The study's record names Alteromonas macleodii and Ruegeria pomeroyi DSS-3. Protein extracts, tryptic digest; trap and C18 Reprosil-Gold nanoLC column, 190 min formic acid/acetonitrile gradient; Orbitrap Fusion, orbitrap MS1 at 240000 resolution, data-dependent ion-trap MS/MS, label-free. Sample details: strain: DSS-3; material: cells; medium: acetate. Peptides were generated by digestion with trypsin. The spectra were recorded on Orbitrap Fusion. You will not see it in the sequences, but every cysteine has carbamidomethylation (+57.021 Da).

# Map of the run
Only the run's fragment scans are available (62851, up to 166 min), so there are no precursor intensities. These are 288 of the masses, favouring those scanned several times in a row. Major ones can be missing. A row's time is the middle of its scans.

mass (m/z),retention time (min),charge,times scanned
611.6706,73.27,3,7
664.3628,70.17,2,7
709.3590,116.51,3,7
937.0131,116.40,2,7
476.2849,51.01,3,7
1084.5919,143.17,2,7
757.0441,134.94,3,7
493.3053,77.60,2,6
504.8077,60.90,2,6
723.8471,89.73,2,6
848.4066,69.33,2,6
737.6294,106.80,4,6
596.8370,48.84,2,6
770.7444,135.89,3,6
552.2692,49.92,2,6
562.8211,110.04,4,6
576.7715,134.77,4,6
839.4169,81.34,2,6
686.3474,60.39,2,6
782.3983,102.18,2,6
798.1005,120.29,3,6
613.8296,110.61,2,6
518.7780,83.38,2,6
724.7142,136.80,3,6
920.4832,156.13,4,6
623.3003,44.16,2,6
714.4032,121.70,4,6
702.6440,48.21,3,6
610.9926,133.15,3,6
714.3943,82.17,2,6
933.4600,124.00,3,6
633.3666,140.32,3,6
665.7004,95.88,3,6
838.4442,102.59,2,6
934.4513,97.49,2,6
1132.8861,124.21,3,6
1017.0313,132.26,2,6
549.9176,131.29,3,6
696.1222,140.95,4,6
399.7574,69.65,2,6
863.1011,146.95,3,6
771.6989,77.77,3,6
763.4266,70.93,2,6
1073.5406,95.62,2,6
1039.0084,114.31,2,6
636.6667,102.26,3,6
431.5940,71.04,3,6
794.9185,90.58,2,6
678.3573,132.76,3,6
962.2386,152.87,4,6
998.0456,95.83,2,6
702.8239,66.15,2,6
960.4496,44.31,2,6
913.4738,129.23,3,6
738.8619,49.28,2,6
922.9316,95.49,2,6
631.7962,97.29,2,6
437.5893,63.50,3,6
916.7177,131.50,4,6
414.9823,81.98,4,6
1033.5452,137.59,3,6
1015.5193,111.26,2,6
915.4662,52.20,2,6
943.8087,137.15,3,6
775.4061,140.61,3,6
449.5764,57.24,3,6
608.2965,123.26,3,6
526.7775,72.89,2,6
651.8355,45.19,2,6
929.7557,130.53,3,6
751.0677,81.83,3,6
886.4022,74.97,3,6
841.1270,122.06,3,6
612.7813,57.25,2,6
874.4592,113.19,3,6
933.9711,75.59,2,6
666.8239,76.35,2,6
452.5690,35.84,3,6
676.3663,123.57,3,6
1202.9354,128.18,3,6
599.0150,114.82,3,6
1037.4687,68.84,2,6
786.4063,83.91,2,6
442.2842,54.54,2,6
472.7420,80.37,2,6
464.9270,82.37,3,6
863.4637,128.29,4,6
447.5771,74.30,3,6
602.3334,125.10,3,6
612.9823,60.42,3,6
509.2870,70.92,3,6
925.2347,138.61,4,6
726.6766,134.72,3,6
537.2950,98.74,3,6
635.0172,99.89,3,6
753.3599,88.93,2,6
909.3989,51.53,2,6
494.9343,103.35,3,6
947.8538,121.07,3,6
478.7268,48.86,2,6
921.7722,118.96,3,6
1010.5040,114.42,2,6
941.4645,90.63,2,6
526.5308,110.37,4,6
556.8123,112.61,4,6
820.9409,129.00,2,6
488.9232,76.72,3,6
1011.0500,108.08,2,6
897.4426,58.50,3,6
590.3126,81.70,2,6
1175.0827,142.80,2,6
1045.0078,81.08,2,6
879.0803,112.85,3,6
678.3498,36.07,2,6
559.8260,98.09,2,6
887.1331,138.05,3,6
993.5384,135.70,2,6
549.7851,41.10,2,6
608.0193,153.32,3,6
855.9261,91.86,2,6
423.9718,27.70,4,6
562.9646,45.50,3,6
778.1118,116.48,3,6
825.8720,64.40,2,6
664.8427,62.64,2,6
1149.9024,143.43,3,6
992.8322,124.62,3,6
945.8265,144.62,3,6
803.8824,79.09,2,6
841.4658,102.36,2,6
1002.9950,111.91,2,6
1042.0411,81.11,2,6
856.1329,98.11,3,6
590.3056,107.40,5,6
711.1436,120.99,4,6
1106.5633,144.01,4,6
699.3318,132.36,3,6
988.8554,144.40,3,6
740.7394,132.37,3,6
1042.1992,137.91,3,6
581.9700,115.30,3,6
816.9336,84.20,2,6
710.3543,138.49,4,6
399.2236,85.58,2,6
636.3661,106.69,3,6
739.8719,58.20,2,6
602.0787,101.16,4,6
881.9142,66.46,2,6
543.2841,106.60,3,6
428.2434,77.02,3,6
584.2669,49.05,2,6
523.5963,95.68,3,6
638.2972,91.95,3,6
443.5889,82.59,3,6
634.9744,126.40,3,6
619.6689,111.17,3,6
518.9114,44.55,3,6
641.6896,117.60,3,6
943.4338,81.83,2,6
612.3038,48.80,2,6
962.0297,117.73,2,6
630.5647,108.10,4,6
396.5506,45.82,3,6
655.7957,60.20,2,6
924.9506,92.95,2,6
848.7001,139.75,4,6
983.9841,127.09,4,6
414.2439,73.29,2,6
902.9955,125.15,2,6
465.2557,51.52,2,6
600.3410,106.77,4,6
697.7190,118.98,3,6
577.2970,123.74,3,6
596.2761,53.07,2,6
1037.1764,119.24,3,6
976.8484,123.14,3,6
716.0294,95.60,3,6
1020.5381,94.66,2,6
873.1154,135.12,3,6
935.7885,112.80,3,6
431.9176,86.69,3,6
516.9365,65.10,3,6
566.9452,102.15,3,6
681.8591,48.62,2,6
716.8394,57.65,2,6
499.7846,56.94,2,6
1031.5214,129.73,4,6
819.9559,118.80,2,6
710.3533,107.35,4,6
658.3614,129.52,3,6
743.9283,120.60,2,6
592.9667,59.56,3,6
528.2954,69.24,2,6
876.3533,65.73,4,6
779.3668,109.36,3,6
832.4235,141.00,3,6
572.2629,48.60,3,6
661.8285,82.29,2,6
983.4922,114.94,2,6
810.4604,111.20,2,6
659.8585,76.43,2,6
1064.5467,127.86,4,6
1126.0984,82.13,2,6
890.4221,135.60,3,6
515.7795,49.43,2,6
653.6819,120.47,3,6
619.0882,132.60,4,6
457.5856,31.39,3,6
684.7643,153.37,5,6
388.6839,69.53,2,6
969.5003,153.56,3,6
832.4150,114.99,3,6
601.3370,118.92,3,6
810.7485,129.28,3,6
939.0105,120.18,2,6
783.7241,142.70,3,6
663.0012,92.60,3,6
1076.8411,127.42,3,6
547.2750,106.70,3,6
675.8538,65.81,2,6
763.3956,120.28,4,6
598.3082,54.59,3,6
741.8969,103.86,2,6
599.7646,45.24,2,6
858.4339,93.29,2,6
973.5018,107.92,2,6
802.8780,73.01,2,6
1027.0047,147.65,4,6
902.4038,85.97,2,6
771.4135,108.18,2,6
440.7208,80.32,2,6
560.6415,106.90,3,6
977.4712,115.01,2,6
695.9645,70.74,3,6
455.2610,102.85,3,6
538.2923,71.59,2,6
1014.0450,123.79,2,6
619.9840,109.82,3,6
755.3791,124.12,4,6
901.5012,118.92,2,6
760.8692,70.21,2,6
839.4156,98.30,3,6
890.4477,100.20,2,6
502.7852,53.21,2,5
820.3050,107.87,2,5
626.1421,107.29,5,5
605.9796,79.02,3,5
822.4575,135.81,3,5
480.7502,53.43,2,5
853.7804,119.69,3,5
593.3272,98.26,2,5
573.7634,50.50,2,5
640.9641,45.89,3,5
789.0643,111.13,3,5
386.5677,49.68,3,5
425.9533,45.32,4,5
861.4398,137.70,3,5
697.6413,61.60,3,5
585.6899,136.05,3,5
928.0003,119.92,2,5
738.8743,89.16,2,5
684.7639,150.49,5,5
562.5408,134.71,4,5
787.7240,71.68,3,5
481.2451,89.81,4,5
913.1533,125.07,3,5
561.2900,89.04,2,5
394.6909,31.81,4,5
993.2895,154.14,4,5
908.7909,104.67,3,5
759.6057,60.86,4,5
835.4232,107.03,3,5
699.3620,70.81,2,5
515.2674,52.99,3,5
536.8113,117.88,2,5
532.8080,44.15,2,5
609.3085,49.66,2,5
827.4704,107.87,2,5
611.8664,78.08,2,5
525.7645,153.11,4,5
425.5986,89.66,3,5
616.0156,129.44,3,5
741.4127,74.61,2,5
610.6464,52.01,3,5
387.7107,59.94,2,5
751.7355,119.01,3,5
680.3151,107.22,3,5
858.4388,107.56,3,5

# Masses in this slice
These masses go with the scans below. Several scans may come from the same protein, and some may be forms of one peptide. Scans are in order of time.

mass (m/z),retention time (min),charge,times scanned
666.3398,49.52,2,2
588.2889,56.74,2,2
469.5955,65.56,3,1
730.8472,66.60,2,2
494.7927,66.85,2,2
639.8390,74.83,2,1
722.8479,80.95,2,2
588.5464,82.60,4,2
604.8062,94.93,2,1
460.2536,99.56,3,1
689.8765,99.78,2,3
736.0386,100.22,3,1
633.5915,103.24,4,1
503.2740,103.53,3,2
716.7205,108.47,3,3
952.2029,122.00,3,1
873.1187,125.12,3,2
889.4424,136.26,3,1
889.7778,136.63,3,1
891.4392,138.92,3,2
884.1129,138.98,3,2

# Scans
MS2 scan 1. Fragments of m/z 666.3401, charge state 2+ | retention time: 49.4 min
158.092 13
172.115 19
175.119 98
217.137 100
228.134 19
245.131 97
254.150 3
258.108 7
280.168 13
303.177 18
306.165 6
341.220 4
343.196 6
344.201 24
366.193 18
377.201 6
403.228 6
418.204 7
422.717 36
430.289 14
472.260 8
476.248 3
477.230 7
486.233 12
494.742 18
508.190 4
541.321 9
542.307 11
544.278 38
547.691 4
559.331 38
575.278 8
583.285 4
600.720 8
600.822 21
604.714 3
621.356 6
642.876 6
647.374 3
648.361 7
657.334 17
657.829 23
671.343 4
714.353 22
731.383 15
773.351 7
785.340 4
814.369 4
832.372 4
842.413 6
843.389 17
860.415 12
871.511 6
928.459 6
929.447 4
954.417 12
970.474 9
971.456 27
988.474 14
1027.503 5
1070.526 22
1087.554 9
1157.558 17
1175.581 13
Fragment assignments:
mz,ion
158.092,y1-NH3
175.119,y1
217.137,a2
228.134,VQ internal
245.131,b2
258.108,QE internal
341.220,LVQ internal
344.201,b3
366.193,y6(2+)
430.289,y3
472.260,b4
486.233,y8-NH3(2+)
494.742,y8(2+)
541.321,y4-H2O
542.307,y4-NH3
544.278,y9(2+)
559.331,y4
583.285,b5-H2O
600.822,y10(2+)
657.334,precursor-H2O(2+)
657.829,precursor-NH3(2+)
714.353,y6-NH3
731.383,y6
773.351,b7
842.413,y7-H2O
843.389,y7-NH3
860.415,y7
970.474,y8-H2O
971.456,y8-NH3
988.474,y8
1070.526,y9-NH3
1087.554,y9
1157.558,b10
Peptide matches:
#1 MLVQEGDEVRR (0.99)
From: Na(+)-translocating NADH-quinone reductase subunit A (nqrA, Q5LLJ1)

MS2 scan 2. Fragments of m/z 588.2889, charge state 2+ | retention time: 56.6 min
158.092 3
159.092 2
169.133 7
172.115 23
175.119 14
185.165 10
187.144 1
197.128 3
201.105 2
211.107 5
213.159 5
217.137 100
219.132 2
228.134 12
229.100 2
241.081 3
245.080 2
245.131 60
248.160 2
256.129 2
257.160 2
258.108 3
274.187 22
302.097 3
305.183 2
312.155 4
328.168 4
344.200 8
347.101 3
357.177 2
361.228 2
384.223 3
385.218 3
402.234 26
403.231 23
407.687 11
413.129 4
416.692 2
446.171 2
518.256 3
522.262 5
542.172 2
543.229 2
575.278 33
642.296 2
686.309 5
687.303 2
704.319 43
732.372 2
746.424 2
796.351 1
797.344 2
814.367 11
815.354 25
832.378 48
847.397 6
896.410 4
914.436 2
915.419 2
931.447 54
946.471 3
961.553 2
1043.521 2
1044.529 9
Against scan 1, this peptide measures about 156.10 Da lighter. Shared peaks include scan 1's b2, b3 and y1. Shifted by that mass: scan 1's y3 to 274.187 (y2 here), y4 to 403.231 (y3 here), y6 to 575.278 (y5 here), y7 to 704.319 (y6 here), y8 to 832.378 (y7 here).
Fragment assignments:
mz,ion
158.092,y1-NH3
175.119,y1
185.165,LV-CO internal
213.159,LV internal
217.137,a2
228.134,VQ internal
245.131,b2
257.160,y2-NH3
258.108,QE internal
274.187,y2
302.097,EGD internal
344.200,b3
357.177,VQE internal
385.218,y3-H2O
403.231,y3
407.687,y7-H2O(2+)
416.692,y7(2+)
518.256,y4
575.278,y5
686.309,y6-H2O
704.319,y6
814.367,y7-H2O
815.354,y7-NH3
832.378,y7
931.447,y8
1044.529,y9
Peptide matches:
#1 MLVQEGDEVR (0.99)
From: Na(+)-translocating NADH-quinone reductase subunit A (nqrA, Q5LLJ1)
Probable second peptide in the scan: MPVDCAVPGTK (2+, m/z 587.78): b2 229.100, y2 248.160, y3 305.183, b3 328.168, y4 402.234, y7 732.372, y8 847.397, y9 946.471, y10 1043.521

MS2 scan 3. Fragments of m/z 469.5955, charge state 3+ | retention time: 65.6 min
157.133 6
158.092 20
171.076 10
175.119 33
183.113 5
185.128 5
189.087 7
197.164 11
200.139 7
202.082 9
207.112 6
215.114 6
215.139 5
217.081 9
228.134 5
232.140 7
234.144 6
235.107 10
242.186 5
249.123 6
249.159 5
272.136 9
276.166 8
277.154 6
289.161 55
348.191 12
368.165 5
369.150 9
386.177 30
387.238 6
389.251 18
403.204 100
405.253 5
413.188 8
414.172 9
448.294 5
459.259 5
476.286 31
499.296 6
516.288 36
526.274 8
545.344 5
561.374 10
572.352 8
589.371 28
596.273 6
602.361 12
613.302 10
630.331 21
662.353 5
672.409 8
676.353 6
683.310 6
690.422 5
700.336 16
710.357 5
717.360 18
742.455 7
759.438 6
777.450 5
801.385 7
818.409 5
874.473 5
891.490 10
Fragment assignments:
mz,ion
157.133,AL-CO internal
158.092,y1-NH3
171.076,TS-H2O internal
175.119,y1
185.128,AL internal
189.087,TS internal
200.139,NL-CO internal
202.082,SN internal
207.112,YA-CO internal
215.114,y2-NH3
215.139,LT internal
228.134,NL internal
232.140,y2
235.107,YA internal
242.186,b2
249.159,LY-CO internal
272.136,y3-NH3
277.154,LY internal
289.161,y3
348.191,LYA internal
386.177,y4-NH3
387.238,b3-H2O
403.204,y4
405.253,b3
448.294,a4
459.259,b4-NH3
476.286,b4
516.288,y5
561.374,a5
589.371,b5
613.302,y6-NH3
630.331,y6
672.409,b6-H2O
690.422,b6
700.336,y7-NH3
717.360,y7
759.438,b7-H2O
777.450,b7
801.385,y8-NH3
818.409,y8
874.473,b8-NH3
891.490,b8
Peptide matches:
#1 KLYALTSNLNGGR (0.99)
From: Na(+)-translocating NADH-quinone reductase subunit A (nqrA, Q5LLJ1)

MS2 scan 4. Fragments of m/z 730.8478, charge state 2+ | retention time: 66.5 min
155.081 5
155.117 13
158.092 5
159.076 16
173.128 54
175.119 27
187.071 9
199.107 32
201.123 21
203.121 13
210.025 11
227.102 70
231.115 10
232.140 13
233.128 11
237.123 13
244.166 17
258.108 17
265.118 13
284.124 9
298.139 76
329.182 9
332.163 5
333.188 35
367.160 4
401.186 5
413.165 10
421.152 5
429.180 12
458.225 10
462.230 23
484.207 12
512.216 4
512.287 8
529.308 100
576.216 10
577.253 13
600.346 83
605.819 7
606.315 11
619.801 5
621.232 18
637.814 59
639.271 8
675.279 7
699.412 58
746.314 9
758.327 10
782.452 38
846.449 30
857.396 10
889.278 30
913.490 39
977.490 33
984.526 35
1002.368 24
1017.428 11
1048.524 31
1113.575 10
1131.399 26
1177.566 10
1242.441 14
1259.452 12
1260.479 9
Fragment assignments:
mz,ion
158.092,y1-NH3
159.076,a2
173.128,VT-CO internal
175.119,y1
187.071,b2
199.107,PE-CO internal
201.123,VT internal
227.102,PE internal
232.140,y2
284.124,b3
298.139,APE internal
333.188,y3
413.165,b4
429.180,PEAM internal
484.207,b5
512.287,y5-NH3
529.308,y5
576.216,PEAMM(ox) internal
600.346,y6
605.819,y12-CH4SO(2+)
637.814,y12(2+)
675.279,PEAMM(ox)V internal
699.412,y7
782.452,y8-CH4SO
846.449,y8
913.490,y9-CH4SO
977.490,y9
984.526,y10-CH4SO
1048.524,y10
1113.575,y11-CH4SO
1177.566,y11
Peptide matches:
#1 DAPEAMM(ox)VAPVTGR (0.98)
From: Na(+)-translocating NADH-quinone reductase subunit A (nqrA, Q5LLJ1)

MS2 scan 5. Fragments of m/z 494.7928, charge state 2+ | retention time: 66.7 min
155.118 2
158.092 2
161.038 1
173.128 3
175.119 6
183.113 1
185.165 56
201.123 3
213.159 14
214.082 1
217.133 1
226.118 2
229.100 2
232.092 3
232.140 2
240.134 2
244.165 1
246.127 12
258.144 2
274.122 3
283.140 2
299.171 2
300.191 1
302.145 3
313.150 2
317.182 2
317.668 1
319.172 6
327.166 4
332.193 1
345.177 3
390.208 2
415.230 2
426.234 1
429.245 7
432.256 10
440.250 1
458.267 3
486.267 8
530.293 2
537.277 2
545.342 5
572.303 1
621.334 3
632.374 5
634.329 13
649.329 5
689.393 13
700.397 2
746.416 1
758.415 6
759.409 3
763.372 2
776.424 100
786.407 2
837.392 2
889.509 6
Fragment assignments:
mz,ion
158.092,y1-NH3
173.128,IS-CO internal
175.119,y1
183.113,IS-H2O internal
185.165,a2
201.123,IS internal
213.159,b2
214.082,SGS-H2O internal
232.092,SGS internal
232.140,y2
240.134,ISG-H2O internal
258.144,ISG internal
300.191,b3
302.145,y3-NH3
319.172,y3
345.177,ISGS internal
415.230,y4-NH3
426.234,b5-H2O
432.256,y4
545.342,y5
632.374,y6
689.393,y7
758.415,y8-H2O
776.424,y8
889.509,y9
Peptide matches:
#1 VISGSILSGR (0.99)
From: Na(+)-translocating NADH-quinone reductase subunit A (nqrA, Q5LLJ1)
Probable second peptide in the scan: RSIEYMGLTPGQK (3+, m/z 493.92): y3 332.193, y4 429.245, b4 486.267, y5 530.293, b5 649.329, y7 700.397, b7 837.392

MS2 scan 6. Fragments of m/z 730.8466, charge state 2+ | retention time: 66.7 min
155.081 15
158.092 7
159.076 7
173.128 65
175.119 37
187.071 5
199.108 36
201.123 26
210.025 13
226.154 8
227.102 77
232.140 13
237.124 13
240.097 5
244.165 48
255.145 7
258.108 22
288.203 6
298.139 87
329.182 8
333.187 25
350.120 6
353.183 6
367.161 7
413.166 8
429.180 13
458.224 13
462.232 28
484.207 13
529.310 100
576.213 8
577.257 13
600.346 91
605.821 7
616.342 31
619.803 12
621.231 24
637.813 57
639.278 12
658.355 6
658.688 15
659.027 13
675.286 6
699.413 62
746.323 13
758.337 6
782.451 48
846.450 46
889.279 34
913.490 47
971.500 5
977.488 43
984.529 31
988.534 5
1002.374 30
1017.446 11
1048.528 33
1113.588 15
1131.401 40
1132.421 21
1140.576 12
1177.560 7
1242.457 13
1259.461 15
The same precursor as scan 4 and at about the same time. Shared peaks include that scan's y5, y6, y7, y8, y9, y10, y11 and y12(2+).
Fragment assignments:
mz,ion
158.092,y1-NH3
159.076,a2
175.119,y1
187.071,b2
232.140,y2
298.139,APE internal
333.187,y3
350.120,AMM(ox) internal
413.166,b4
429.180,PEAM internal
484.207,b5
529.310,y5
576.213,PEAMM(ox) internal
600.346,y6
637.813,y12(2+)
675.286,PEAMM(ox)V internal
699.413,y7
782.451,y8-CH4SO
846.450,y8
913.490,y9-CH4SO
977.488,y9
984.529,y10-CH4SO
1048.528,y10
1177.560,y11
Peptide matches:
#1 DAPEAMM(ox)VAPVTGR (0.98)
From: Na(+)-translocating NADH-quinone reductase subunit A (nqrA, Q5LLJ1)

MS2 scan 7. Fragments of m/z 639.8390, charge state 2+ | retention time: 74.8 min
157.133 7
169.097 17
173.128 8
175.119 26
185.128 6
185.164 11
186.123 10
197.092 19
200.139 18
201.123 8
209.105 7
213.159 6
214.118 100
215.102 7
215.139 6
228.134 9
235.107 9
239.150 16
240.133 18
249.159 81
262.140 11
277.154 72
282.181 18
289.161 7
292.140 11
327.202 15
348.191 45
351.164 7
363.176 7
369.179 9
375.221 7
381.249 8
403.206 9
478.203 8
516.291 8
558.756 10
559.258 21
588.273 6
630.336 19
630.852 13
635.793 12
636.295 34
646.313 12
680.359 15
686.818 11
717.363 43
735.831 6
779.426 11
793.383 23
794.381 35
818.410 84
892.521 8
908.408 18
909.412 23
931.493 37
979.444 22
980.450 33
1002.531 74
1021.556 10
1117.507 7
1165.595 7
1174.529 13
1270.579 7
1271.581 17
Against scan 3, the neutral mass is about 128.10 Da lighter. Shared peaks include scan 3's y1, y3, y4, y5, y6, y7 and y8. Moved by the same mass: scan 3's b3 to 277.154 (b2 here), b4 to 348.191 (b3 here).
Fragment assignments:
mz,ion
157.133,AL-CO internal
175.119,y1
185.128,AL internal
200.139,NL-CO internal
215.139,LT internal
228.134,NL internal
235.107,YA internal
249.159,a2
277.154,b2
289.161,y3
348.191,b3
403.206,y4
516.291,y5
630.336,y6
717.363,y7
818.410,y8
931.493,y9
1002.531,y10
1165.595,y11
Peptide matches:
#1 LYALTSNLNGGR (0.90)
From: Na(+)-translocating NADH-quinone reductase subunit A (nqrA, Q5LLJ1)

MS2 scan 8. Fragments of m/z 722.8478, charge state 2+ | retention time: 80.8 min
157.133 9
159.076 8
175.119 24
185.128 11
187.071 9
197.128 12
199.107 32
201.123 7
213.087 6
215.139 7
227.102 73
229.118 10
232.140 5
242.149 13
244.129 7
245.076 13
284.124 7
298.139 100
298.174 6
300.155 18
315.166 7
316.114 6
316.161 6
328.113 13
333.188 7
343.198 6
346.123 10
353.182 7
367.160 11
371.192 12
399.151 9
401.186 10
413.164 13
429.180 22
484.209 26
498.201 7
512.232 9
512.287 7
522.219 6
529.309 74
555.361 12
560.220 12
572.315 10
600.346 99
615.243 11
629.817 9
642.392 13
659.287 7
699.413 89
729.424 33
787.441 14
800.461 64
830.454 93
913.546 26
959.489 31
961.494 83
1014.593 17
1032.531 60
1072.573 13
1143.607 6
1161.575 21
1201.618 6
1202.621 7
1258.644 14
Relative to scan 6, this peptide measures about 16.00 Da lighter. The peaks in common include that scan's b2, b4, y1, y2, y3, y5, y6 and y7. Moved by the same mass, divided by the ion's charge: that scan's y8 to 830.454, y9 to 961.494, y10 to 1032.531, y11 to 1161.575, y12(2+) to 629.817.
Fragment assignments:
mz,ion
159.076,a2
175.119,y1
187.071,b2
197.128,PV internal
199.107,PE-CO internal
201.123,VT internal
227.102,PE internal
232.140,y2
284.124,b3
298.139,APE internal
298.174,PVT internal
316.161,y3-NH3
333.188,y3
413.164,b4
429.180,PEAM internal
512.287,y5-NH3
529.309,y5
560.220,PEAMM internal
600.346,y6
615.243,b6
629.817,y12(2+)
659.287,PEAMMV internal
699.413,y7
830.454,y8
961.494,y9
1032.531,y10
1161.575,y11
Peptide matches:
#1 DAPEAMMVAPVTGR (0.99)
From: Na(+)-translocating NADH-quinone reductase subunit A (nqrA, Q5LLJ1)
Probable second peptide in the scan: LADETIASSPLAVR (2+, m/z 721.90): b2 185.128, b3 300.155, y5 555.361, y6 642.392, y7 729.424, y8 800.461, y9 913.546, y10 1014.593

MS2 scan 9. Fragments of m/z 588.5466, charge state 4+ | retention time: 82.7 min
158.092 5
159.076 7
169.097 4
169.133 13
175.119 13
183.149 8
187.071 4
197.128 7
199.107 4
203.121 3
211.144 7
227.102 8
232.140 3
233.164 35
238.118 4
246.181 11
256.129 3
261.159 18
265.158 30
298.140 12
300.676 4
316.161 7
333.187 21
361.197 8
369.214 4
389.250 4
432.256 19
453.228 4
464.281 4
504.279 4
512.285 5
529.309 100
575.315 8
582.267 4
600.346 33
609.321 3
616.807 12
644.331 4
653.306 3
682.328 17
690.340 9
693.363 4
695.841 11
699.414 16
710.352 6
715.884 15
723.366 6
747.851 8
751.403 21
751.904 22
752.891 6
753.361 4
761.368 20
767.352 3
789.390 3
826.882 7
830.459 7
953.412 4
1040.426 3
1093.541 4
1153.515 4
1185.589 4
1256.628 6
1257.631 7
Compared with scan 8, the neutral mass is about 906.48 Da heavier. Recurring here: that scan's y1, y2, y3, y5, y6, y7 and y8. Moved by the same mass: that scan's b2 to 1093.541 (b10 here).
Fragment assignments:
mz,ion
158.092,y1-NH3
159.076,b2
169.097,AP internal
169.133,PV-CO internal
175.119,y1
183.149,PL-CO internal
187.071,DA internal
197.128,PV internal
199.107,TP internal
211.144,PL internal
227.102,PE internal
232.140,y2
238.118,b3-H2O
256.129,b3
265.158,y5(2+)
298.140,APE internal
300.676,y6(2+)
316.161,y3-NH3
333.187,y3
369.214,b4
432.256,y4
512.285,y5-NH3
529.309,y5
600.346,y6
695.841,b13(2+)
699.414,y7
761.368,b14(2+)
826.882,b15(2+)
830.459,y8
1093.541,b10
Peptide matches:
#1 GTPLLCHKDAPEAMMVAPVTGR (0.99)
From: Na(+)-translocating NADH-quinone reductase subunit A (nqrA, Q5LLJ1)

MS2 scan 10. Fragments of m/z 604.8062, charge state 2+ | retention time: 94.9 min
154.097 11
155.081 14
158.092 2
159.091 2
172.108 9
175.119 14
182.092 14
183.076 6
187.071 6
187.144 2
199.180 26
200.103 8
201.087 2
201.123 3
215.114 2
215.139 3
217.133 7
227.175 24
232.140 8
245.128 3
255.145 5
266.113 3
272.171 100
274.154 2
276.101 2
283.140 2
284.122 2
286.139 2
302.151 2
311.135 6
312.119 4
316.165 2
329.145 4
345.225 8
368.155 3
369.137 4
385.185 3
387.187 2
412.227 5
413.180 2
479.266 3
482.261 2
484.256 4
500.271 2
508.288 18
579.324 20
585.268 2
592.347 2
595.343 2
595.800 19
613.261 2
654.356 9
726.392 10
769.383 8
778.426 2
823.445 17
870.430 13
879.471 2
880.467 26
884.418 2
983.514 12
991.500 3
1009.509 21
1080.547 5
Fragment assignments:
mz,ion
155.081,GP internal
158.092,y1-NH3
172.108,a2
175.119,y1
182.092,b2-H2O
183.076,b2-NH3
187.071,EG internal
200.103,b2
201.087,AE internal
215.114,y2-NH3
217.133,PF-CO internal
232.140,y2
245.128,PF internal
266.113,EGP-H2O internal
284.122,EGP internal
302.151,GPF internal
311.135,b3-H2O
312.119,b3-NH3
316.165,PFA internal
329.145,b3
345.225,y3
368.155,b4-H2O
369.137,b4-NH3
412.227,y7(2+)
508.288,y4
579.324,y5
595.800,precursor-H2O(2+)
613.261,b6-NH3
726.392,y6
823.445,y7
880.467,y8
991.500,y9-H2O
1009.509,y9
1080.547,y10
Peptide matches:
#1 QAEGPFAYLGR (0.99)
From: Na(+)-translocating NADH-quinone reductase subunit A (nqrA, Q5LLJ1)
Probable second peptide in the scan: LLLTDGLPDPR (2+, m/z 605.34): b2 227.175, y2 272.171, y6 654.356, y7 769.383, y8 870.430, y9 983.514

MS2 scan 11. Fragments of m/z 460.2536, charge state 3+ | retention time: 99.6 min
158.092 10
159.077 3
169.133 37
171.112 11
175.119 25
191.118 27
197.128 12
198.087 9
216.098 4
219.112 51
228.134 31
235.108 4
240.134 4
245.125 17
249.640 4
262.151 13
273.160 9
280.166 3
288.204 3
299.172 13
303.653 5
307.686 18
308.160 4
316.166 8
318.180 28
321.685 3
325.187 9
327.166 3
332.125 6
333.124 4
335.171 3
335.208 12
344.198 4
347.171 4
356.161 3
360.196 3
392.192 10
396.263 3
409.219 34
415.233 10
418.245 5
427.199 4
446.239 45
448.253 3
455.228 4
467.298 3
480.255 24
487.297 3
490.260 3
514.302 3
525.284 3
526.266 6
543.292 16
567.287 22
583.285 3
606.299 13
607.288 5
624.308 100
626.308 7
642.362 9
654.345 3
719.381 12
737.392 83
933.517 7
Fragment assignments:
mz,ion
158.092,y1-NH3
159.077,SA internal
169.133,PV-CO internal
171.112,AV internal
175.119,y1
191.118,a2
197.128,PV internal
198.087,GSA-H2O internal
216.098,GSA internal
219.112,b2
228.134,VQ internal
235.108,FS internal
245.125,y2-NH3
262.151,y2
299.172,AVQ internal
303.653,y6-H2O(2+)
318.180,b3
325.187,VQP internal
360.196,y7-H2O(2+)
392.192,y3-NH3
409.219,y3
418.245,a4
446.239,b4
480.255,y4
525.284,b5-H2O
526.266,b5-NH3
543.292,b5
567.287,y5
606.299,y6-H2O
607.288,y6-NH3
624.308,y6
642.362,b6
719.381,y7-H2O
737.392,y7
933.517,y9
Peptide matches:
#1 FAVQPVLGSAFSR (0.99)
From: Na(+)-translocating NADH-quinone reductase subunit A (nqrA, Q5LLJ1)

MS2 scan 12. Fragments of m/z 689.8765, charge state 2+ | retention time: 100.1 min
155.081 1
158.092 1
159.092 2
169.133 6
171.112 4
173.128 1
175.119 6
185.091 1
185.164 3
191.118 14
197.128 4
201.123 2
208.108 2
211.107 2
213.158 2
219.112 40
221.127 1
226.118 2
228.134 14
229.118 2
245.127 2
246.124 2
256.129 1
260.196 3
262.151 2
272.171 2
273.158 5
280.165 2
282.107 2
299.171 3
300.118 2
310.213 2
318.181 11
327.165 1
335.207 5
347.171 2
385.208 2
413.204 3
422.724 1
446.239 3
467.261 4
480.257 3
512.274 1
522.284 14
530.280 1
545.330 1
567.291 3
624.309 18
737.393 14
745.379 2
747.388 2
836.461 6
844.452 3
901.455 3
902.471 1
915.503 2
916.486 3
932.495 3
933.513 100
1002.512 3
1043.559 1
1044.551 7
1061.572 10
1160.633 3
The same neutral mass as scan 11, at another charge and at about the same time. The peaks in common include that scan's b4, y1, y2, y4, y5, y6, y7 and y9.
Fragment assignments:
mz,ion
158.092,y1-NH3
169.133,PV-CO internal
171.112,AV internal
175.119,y1
185.164,VL-CO internal
191.118,a2
197.128,PV internal
213.158,VL internal
219.112,b2
226.118,QP internal
228.134,VQ internal
245.127,y2-NH3
262.151,y2
299.171,AVQ internal
310.213,PVL internal
318.181,b3
446.239,b4
467.261,y9(2+)
480.257,y4
522.284,y10-H2O(2+)
567.291,y5
624.309,y6
737.393,y7
836.461,y8
915.503,y9-H2O
916.486,y9-NH3
933.513,y9
1043.559,y10-H2O
1044.551,y10-NH3
1061.572,y10
1160.633,y11
Peptide matches:
#1 FAVQPVLGSAFSR (0.99)
From: Na(+)-translocating NADH-quinone reductase subunit A (nqrA, Q5LLJ1)
Probable second peptide in the scan: ETSLVECTFTGPSDVADLK (3+, m/z 690.33): y2 260.196, b5 530.280, y5 545.330, y7 747.388, y9 901.455, y10 1002.512

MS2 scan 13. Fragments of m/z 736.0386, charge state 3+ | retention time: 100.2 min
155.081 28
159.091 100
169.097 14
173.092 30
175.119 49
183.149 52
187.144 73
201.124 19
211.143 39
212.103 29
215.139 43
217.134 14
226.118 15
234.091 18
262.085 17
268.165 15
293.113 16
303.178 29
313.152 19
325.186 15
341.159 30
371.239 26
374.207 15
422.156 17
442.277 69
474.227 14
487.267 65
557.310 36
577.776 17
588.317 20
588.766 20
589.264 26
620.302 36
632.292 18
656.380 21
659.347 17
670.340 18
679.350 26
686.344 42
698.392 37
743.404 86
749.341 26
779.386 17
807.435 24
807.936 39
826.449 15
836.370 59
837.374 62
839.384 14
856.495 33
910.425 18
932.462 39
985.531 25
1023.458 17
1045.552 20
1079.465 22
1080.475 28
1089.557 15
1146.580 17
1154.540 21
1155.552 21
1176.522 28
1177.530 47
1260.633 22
Fragment assignments:
mz,ion
175.119,y1
187.144,a2
215.139,b2
268.165,APV internal
371.239,y3
442.277,y4
557.310,y5
743.404,y7
856.495,y8
985.531,y9
Peptide matches:
#1 TIMGASTGDLTTAEISVDAPVR with an M+1 precursor (0.90)
From: Na(+)-translocating NADH-quinone reductase subunit A (nqrA, Q5LLJ1)

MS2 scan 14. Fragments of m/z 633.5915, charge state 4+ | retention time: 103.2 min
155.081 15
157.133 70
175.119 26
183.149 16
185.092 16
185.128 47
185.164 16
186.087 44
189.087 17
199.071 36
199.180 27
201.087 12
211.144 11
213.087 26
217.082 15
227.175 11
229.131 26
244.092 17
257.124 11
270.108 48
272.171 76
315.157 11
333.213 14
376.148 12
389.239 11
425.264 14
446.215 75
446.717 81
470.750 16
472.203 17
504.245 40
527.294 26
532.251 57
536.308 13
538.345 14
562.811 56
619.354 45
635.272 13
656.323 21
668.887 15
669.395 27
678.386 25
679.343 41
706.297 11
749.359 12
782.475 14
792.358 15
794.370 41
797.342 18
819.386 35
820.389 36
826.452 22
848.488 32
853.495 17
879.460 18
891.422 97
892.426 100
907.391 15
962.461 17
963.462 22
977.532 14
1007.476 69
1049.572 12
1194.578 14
Fragment assignments:
mz,ion
175.119,y1
199.180,a2
227.175,b2
272.171,y2
470.750,y9(2+)
527.294,y10(2+)
562.811,y11(2+)
619.354,y12(2+)
668.887,y13(2+)
669.395,y13(2+) isotope
826.452,y16(2+)
879.460,b8
1194.578,b11
Peptide matches:
#1 LLETGHLDPSMVIALSGPAAREPR with an M+1 precursor (0.90)
From: Na(+)-translocating NADH-quinone reductase subunit A (nqrA, Q5LLJ1)

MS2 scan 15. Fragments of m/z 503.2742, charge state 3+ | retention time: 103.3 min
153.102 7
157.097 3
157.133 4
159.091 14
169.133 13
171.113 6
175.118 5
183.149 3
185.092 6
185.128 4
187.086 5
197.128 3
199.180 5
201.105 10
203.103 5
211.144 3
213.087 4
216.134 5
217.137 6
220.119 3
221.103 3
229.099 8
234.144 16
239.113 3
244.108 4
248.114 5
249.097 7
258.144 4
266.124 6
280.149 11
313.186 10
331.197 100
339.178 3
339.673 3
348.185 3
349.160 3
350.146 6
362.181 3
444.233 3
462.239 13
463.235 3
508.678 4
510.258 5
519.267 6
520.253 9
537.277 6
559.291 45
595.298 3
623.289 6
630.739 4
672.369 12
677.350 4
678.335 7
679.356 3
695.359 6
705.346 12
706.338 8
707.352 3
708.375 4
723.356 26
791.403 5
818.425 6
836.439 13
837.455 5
Fragment assignments:
mz,ion
157.097,y3-H2O(2+)
159.091,immonium W
171.113,LG internal
183.149,LP-CO internal
185.092,PS internal
201.105,PM-CO internal
211.144,LP internal
216.134,y2-H2O
221.103,HT-H2O internal
229.099,PM internal
234.144,y2
239.113,HT internal
244.108,GW internal
248.114,b2-H2O
249.097,b2-NH3
266.124,b2
280.149,y5(2+)
313.186,y3-H2O
331.197,y3
339.178,a3
349.160,b3-H2O
350.146,b3-NH3
362.181,b6(2+)
462.239,y4
519.267,b5-H2O
520.253,b5-NH3
537.277,b5
559.291,y5
672.369,y6
695.359,a6
705.346,b6-H2O
723.356,b6
818.425,b7-H2O
836.439,b7
Peptide matches:
#1 QHTLGWILPMPSK (0.99)
From: Na(+)-translocating NADH-quinone reductase subunit A (nqrA, Q5LLJ1)

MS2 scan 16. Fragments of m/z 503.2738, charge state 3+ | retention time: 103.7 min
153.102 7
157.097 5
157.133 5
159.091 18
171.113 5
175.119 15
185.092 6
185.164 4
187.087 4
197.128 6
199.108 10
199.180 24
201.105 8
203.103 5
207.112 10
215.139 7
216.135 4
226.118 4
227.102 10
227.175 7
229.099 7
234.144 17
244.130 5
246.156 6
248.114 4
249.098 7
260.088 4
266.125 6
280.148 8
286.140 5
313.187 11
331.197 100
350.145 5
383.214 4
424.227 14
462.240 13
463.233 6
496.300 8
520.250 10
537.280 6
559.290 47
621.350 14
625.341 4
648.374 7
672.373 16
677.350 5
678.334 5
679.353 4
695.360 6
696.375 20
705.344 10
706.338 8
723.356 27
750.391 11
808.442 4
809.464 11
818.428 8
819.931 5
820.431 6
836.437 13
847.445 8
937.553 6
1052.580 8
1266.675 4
Same precursor as scan 15 and at about the same time. Recurring here: scan 15's b6, b7, y2, y3, y4, y5, y5(2+) and y6.
Fragment assignments:
mz,ion
157.097,y3-H2O(2+)
159.091,immonium W
171.113,LG internal
185.092,PS internal
197.128,TL-H2O internal
201.105,PM-CO internal
215.139,TL internal
216.135,y2-H2O
229.099,PM internal
234.144,y2
248.114,b2-H2O
249.098,b2-NH3
266.125,b2
280.148,y5(2+)
313.187,y3-H2O
331.197,y3
350.145,b3-NH3
462.240,y4
463.233,b4-NH3
520.250,b5-NH3
537.280,b5
559.290,y5
672.373,y6
695.360,a6
705.344,b6-H2O
723.356,b6
808.442,a7
818.428,b7-H2O
836.437,b7
Peptide matches:
#1 QHTLGWILPMPSK (0.99)
From: Na(+)-translocating NADH-quinone reductase subunit A (nqrA, Q5LLJ1)
Probable second peptide in the scan: IIFSDGLDVDKIAELHAR (4+, m/z 503.78): y1 175.119, b2 227.175, y2 246.156, y3 383.214, y4 496.300, y5 625.341, y6 696.375, y7 809.464, y8 937.553, y9 1052.580, y11 1266.675

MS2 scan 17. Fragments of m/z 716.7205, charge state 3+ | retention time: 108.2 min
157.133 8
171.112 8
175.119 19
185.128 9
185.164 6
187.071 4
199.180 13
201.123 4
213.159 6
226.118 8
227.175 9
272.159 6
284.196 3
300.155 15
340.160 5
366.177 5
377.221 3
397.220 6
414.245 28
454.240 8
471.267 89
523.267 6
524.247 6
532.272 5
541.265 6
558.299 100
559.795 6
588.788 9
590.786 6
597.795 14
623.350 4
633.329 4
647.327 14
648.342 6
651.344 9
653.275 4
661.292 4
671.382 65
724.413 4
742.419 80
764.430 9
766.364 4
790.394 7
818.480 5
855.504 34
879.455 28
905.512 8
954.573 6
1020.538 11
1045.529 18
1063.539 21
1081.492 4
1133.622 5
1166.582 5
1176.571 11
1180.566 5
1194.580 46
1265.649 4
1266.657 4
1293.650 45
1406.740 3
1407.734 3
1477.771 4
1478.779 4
Fragment assignments:
mz,ion
157.133,IA-CO internal
175.119,y1
185.128,IA internal
185.164,VI-CO internal
199.180,a2
201.123,LS internal
213.159,VI internal
226.118,GPA internal
227.175,b2
272.159,ALS internal
284.196,VIA internal
366.177,HLD internal
397.220,y4-NH3
414.245,y4
454.240,y5-NH3
471.267,y5
523.267,b10-H2O(2+)
532.272,b10(2+)
558.299,y6
588.788,b11-H2O(2+)
597.795,b11(2+)
623.350,a6
633.329,b6-H2O
647.327,b12(2+)
651.344,b6
671.382,y7
724.413,y8-H2O
742.419,y8
764.430,b7
855.504,y9
879.455,b8
954.573,y10
1045.529,b10-H2O
1063.539,b10
1166.582,a11
1176.571,b11-H2O
1194.580,b11
1265.649,a12
1266.657,a12 isotope
1293.650,b12
1406.740,b13
1407.734,b13 isotope
1477.771,b14
1478.779,b14 isotope
Peptide matches:
#1 LLETGHLDPSMVIALSGPAAR (0.99)
From: Na(+)-translocating NADH-quinone reductase subunit A (nqrA, Q5LLJ1)

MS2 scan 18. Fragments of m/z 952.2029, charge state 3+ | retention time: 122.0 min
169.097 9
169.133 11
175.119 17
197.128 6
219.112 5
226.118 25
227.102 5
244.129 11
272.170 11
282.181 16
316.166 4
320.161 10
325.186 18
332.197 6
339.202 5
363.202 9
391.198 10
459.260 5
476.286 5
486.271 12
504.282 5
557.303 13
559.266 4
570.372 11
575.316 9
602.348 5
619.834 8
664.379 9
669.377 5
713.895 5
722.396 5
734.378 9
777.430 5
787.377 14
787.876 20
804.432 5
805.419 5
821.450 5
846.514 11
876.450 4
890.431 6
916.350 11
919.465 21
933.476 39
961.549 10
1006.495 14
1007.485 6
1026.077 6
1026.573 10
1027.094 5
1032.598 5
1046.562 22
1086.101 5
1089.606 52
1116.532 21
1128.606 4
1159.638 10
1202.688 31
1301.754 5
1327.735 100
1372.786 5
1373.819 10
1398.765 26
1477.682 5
Fragment assignments:
mz,ion
175.119,y1
226.118,b3
272.170,y2
282.181,PAI internal
325.186,b4
339.202,GPAI internal
570.372,y5
777.430,b17(2+)
804.432,b8
846.514,y7
961.549,y8
1026.077,y21(2+)
1026.573,y21(2+) isotope
1032.598,y9
1086.101,y22-NH3(2+)
1089.606,y10
1202.688,y11
1301.754,y12
1372.786,y13
Peptide matches:
#1 GAPVQTIHPGPAIGSVAVLGADYLGLKPR (0.90)
From: Na(+)-translocating NADH-quinone reductase subunit A (nqrA, Q5LLJ1)
Probable second peptide in the scan: ATAFLAPALIGAATAATGSAR (2+, m/z 951.52): b3 244.129, b4 391.198, b5 504.282, b6 575.316, y8 734.378, y9 805.419, y10 876.450, y11 933.476, y12 1046.562, y13 1159.638, y15 1327.735, y16 1398.765

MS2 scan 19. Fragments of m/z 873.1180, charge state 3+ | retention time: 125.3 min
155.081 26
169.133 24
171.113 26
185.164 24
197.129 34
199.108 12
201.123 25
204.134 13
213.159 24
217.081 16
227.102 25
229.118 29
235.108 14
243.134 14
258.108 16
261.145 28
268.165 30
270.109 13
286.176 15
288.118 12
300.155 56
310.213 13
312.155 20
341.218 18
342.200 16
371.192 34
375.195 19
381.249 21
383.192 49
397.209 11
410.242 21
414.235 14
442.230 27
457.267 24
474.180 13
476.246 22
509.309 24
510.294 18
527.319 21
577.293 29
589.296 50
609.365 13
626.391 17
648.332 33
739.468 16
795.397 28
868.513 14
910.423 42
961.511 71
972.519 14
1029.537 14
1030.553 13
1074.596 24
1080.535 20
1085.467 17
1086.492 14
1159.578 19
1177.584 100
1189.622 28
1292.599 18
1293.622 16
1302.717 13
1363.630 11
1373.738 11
Fragment assignments:
mz,ion
155.081,PG internal
171.113,GL internal
185.164,a2
201.123,VT internal
204.134,y2
213.159,b2
217.081,TD internal
243.134,IE internal
258.108,DAA internal
268.165,PGL internal
270.109,DPG internal
286.176,SVV internal
288.118,TDA internal
341.218,b3
342.200,VIE internal
375.195,y4
383.192,DPGL internal
410.242,b4-H2O
414.235,QSVV internal
476.246,y5
509.309,b5-H2O
510.294,b5-NH3
527.319,b5
577.293,y6
589.296,y12(2+)
609.365,b6-NH3
626.391,b6
648.332,y7
739.468,b7
795.397,y8
868.513,b8
910.423,y9
1080.535,y11
1159.578,y12-H2O
1177.584,y12
1292.599,y13
1363.630,y14
Peptide matches:
#1 VLQSVVIEVTDAADPGLDFATTGNGK (0.99)
From: Na(+)-translocating NADH-quinone reductase subunit A (nqrA, Q5LLJ1)
Probable second peptide in the scan: DLAAALDLPEGVYQLR (2+, m/z 872.47): b2 229.118, b3 300.155, b4 371.192, b5 442.230, y8 961.511, y9 1074.596, y10 1189.622, y12 1373.738

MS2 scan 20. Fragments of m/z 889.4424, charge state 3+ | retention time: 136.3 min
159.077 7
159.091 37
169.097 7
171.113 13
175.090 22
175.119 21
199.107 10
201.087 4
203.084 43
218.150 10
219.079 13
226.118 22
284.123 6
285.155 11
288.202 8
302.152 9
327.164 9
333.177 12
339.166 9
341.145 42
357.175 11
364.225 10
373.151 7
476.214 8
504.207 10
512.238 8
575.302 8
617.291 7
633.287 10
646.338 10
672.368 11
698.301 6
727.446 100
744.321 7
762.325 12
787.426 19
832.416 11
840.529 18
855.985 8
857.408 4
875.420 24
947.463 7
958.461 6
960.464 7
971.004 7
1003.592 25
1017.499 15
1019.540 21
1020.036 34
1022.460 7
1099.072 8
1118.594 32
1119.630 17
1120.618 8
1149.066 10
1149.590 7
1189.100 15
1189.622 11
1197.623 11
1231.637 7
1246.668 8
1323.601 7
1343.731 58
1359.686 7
Fragment assignments:
mz,ion
175.090,a2
175.119,y1
203.084,b2
288.202,y2
302.152,b3
327.164,PTQ internal
341.145,PQD internal
357.175,PTGT internal
364.225,y6(2+)
504.207,PQDY internal
617.291,PQDYL internal
633.287,PTGTFE internal
672.368,y11(2+)
727.446,y6
840.529,y7
1003.592,y8
1246.668,y10
1323.601,b12
1343.731,y11
Peptide matches:
#1 AMVPTGTFEELM(ox)PQDYLPTQLLR (0.85)
#2 AM(ox)VPTGTFEELMPQDYLPTQLLR (0.05)
Positional isomers that this scan does not fully resolve.
From: Na(+)-translocating NADH-quinone reductase subunit A (nqrA, Q5LLJ1)
Probable second peptide in the scan: ADWPPMPADDLTGALTGQWAEIDAK (3+, m/z 890.42): y2 218.150, y3 333.177, b3 373.151, y5 575.302, y6 646.338, y7 832.416, y9 1017.499, y11 1231.637, y13 1359.686

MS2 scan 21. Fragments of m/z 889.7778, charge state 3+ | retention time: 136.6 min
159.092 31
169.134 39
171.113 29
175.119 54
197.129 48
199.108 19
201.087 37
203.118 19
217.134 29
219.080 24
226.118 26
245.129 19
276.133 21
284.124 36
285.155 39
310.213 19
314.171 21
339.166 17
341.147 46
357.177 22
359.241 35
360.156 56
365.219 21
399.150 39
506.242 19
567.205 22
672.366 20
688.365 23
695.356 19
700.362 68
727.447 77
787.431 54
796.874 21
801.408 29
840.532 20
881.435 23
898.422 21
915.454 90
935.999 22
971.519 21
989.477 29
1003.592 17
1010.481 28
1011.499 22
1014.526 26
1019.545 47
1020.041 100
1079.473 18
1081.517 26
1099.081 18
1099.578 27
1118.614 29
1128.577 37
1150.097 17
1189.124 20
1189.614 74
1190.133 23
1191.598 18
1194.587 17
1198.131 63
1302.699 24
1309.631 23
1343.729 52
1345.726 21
Fragment assignments:
mz,ion
175.119,y1
219.080,b2
672.366,y11(2+)
727.447,y6
840.532,y7
1003.592,y8
1079.473,b10
1118.614,y9
1343.729,y11
Peptide matches:
#1 AM(ox)VPTGTFEELMPQDYLPTQLLR with an M+1 precursor (0.90)
From: Na(+)-translocating NADH-quinone reductase subunit A (nqrA, Q5LLJ1)

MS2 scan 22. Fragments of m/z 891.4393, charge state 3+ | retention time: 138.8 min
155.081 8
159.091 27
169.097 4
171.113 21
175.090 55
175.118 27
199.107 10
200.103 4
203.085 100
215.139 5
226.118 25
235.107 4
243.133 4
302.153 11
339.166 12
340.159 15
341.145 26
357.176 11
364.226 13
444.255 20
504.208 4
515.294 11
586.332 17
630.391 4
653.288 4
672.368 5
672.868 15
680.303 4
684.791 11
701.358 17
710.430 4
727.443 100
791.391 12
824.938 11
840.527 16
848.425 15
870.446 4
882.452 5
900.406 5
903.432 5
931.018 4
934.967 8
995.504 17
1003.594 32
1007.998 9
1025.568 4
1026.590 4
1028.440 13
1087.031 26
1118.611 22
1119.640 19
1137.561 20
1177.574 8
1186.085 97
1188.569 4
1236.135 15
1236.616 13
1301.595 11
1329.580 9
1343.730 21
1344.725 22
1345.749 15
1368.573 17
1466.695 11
Against scan 20, this peptide measures about 5.99 Da heavier. Shared peaks include scan 20's b3, y1, y6, y6(2+), y7, y8, y11 and y11(2+). Moved by the same mass: scan 20's b12 to 1329.580.
Fragment assignments:
mz,ion
171.113,PT-CO internal
175.090,a2
175.118,y1
199.107,PT internal
203.085,b2
215.139,EL-CO internal
226.118,PQ internal
243.133,EL internal
302.153,b3
341.145,PQD internal
357.176,PTGT internal
364.226,y6(2+)
504.208,PQDY internal
630.391,y5
672.368,y11(2+)
727.443,y6
840.527,y7
1003.594,y8
1007.998,y16(2+)
1087.031,y18(2+)
1118.611,y9
1137.561,y19(2+)
1177.574,y20-NH3(2+)
1186.085,y20(2+)
1329.580,b12
1343.730,y11
1344.725,y11 isotope
Peptide matches:
#1 AMVPTGTFEELMPQDYLPTQLLR + a sodium ion in place of a proton (+21.982 Da) (site open) (0.90)
From: Na(+)-translocating NADH-quinone reductase subunit A (nqrA, Q5LLJ1)

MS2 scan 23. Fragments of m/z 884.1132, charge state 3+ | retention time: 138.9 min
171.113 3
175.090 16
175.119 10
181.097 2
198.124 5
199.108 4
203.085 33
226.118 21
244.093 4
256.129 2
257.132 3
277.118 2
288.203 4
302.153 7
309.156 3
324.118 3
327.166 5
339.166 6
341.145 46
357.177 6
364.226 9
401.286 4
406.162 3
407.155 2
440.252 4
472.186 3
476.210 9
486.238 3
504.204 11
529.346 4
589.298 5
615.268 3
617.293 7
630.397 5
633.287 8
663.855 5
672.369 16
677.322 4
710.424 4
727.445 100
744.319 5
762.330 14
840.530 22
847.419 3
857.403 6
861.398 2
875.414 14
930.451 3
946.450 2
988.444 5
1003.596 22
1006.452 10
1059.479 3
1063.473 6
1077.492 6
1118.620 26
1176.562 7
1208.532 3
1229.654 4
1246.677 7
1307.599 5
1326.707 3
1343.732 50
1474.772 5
Against scan 20, this peptide measures about 15.99 Da lighter. Shared peaks include that scan's y2, y6, y6(2+), y7, y8, y10, y11 and y11(2+). Moved by the same mass: that scan's b12 to 1307.599.
Fragment assignments:
mz,ion
171.113,PT-CO internal
175.090,a2
175.119,y1
181.097,PT-H2O internal
198.124,PQ-CO internal
199.108,PT internal
203.085,b2
226.118,PQ internal
244.093,QD internal
256.129,PTG internal
277.118,FE internal
288.203,y2
302.153,b3
309.156,PTQ-H2O internal
327.166,PTQ internal
341.145,PQD internal
357.177,PTGT internal
364.226,y6(2+)
401.286,y3
406.162,FEE internal
407.155,QDY internal
440.252,LPTQ internal
472.186,MPQD internal
529.346,y4
617.293,PQDYL internal
630.397,y5
633.287,PTGTFE internal
663.855,y11-NH3(2+)
672.369,y11(2+)
710.424,y6-NH3
727.445,y6
840.530,y7
1003.596,y8
1063.473,b10
1118.620,y9
1176.562,b11
1229.654,y10-NH3
1246.677,y10
1307.599,b12
1326.707,y11-NH3
1343.732,y11
1474.772,y12
Peptide matches:
#1 AMVPTGTFEELMPQDYLPTQLLR (0.99)
From: Na(+)-translocating NADH-quinone reductase subunit A (nqrA, Q5LLJ1)

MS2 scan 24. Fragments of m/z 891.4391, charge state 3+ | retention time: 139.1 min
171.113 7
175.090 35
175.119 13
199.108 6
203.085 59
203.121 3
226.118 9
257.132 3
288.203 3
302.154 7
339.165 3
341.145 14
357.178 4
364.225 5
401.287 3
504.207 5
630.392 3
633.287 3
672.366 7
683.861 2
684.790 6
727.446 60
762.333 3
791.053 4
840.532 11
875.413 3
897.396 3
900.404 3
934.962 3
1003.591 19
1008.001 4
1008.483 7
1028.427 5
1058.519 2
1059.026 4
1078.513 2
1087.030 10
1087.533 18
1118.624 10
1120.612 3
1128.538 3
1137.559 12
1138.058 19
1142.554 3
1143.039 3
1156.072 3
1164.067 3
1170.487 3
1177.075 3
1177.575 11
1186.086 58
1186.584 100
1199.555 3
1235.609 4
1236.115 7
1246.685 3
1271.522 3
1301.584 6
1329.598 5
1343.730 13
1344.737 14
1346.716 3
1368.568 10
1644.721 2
Same precursor as scan 22 and at about the same time. A modification may sit on another residue here, which would move the fragments between the two sites. Shared peaks include scan 22's y8, y9, y11, y11(2+), y16(2+), y18(2+), y19(2+) and y20(2+).
Fragment assignments:
mz,ion
171.113,PT-CO internal
175.090,a2
175.119,y1
199.108,PT internal
203.085,b2
226.118,PQ internal
288.203,y2
302.154,b3
341.145,PQD internal
357.178,PTGT internal
364.225,y6(2+)
401.287,y3
504.207,PQDY internal
630.392,y5
633.287,PTGTFE internal
672.366,y11(2+)
727.446,y6
791.053,y20(3+)
840.532,y7
1003.591,y8
1008.001,y16(2+)
1058.519,y17(2+)
1059.026,y17(2+) isotope
1078.513,y18-NH3(2+)
1087.030,y18(2+)
1087.533,y18(2+) isotope
1118.624,y9
1128.538,y19-H2O(2+)
1137.559,y19(2+)
1138.058,y19(2+) isotope
1177.075,y20-H2O(2+)
1177.575,y20-NH3(2+)
1186.086,y20(2+)
1186.584,y20(2+) isotope
1235.609,y21(2+)
1236.115,y21(2+) isotope
1246.685,y10
1301.584,a12
1329.598,b12
1343.730,y11
1344.737,y11 isotope
Peptide matches:
#1 AMVPTGTFEELMPQDYLPTQLLR with a sodium ion in place of a proton (+21.982 Da) (unlocalised) (0.90)
From: Na(+)-translocating NADH-quinone reductase subunit A (nqrA, Q5LLJ1)

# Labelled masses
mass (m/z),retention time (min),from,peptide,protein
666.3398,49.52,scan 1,MLVQEGDEVRR,nqrA
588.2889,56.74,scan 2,MLVQEGDEVR,nqrA
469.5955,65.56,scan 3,KLYALTSNLNGGR,nqrA
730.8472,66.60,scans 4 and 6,DAPEAMM(ox)VAPVTGR,nqrA
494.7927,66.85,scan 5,VISGSILSGR,nqrA
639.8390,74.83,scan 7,LYALTSNLNGGR,nqrA
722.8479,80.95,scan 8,DAPEAMMVAPVTGR,nqrA
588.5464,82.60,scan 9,GTPLLCHKDAPEAMMVAPVTGR,nqrA
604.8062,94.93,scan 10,QAEGPFAYLGR,nqrA
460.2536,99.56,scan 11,FAVQPVLGSAFSR,nqrA
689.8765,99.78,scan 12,FAVQPVLGSAFSR,nqrA
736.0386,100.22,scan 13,TIMGASTGDLTTAEISVDAPVR with an M+1 precursor,nqrA
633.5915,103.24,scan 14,LLETGHLDPSMVIALSGPAAREPR with an M+1 precursor,nqrA
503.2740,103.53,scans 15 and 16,QHTLGWILPMPSK,nqrA
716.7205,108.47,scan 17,LLETGHLDPSMVIALSGPAAR,nqrA
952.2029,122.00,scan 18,GAPVQTIHPGPAIGSVAVLGADYLGLKPR,nqrA
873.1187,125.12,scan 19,VLQSVVIEVTDAADPGLDFATTGNGK,nqrA
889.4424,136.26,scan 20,AMVPTGTFEELM(ox)PQDYLPTQLLR (site uncertain),nqrA
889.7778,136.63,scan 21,AM(ox)VPTGTFEELMPQDYLPTQLLR with an M+1 precursor,nqrA
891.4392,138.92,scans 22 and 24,"AMVPTGTFEELMPQDYLPTQLLR and a sodium ion in place of a proton (+21.982 Da), position not fixed by the fragments",nqrA
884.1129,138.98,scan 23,AMVPTGTFEELMPQDYLPTQLLR,nqrA

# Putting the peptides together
- Scans 1, 2, 3, 4, 5, 6, 7, 8, 9, 10, 11, 12, 13, 14, 15, 16, 17, 18, 19, 20, 21, 22, 23 and 24: 16 peptides of Na(+)-translocating NADH-quinone reductase subunit A (nqrA, Q5LLJ1). These scans cover residues 16-77, 88-113, 251-274, 278-320, 334-372 and 374-396 of its 447 residues.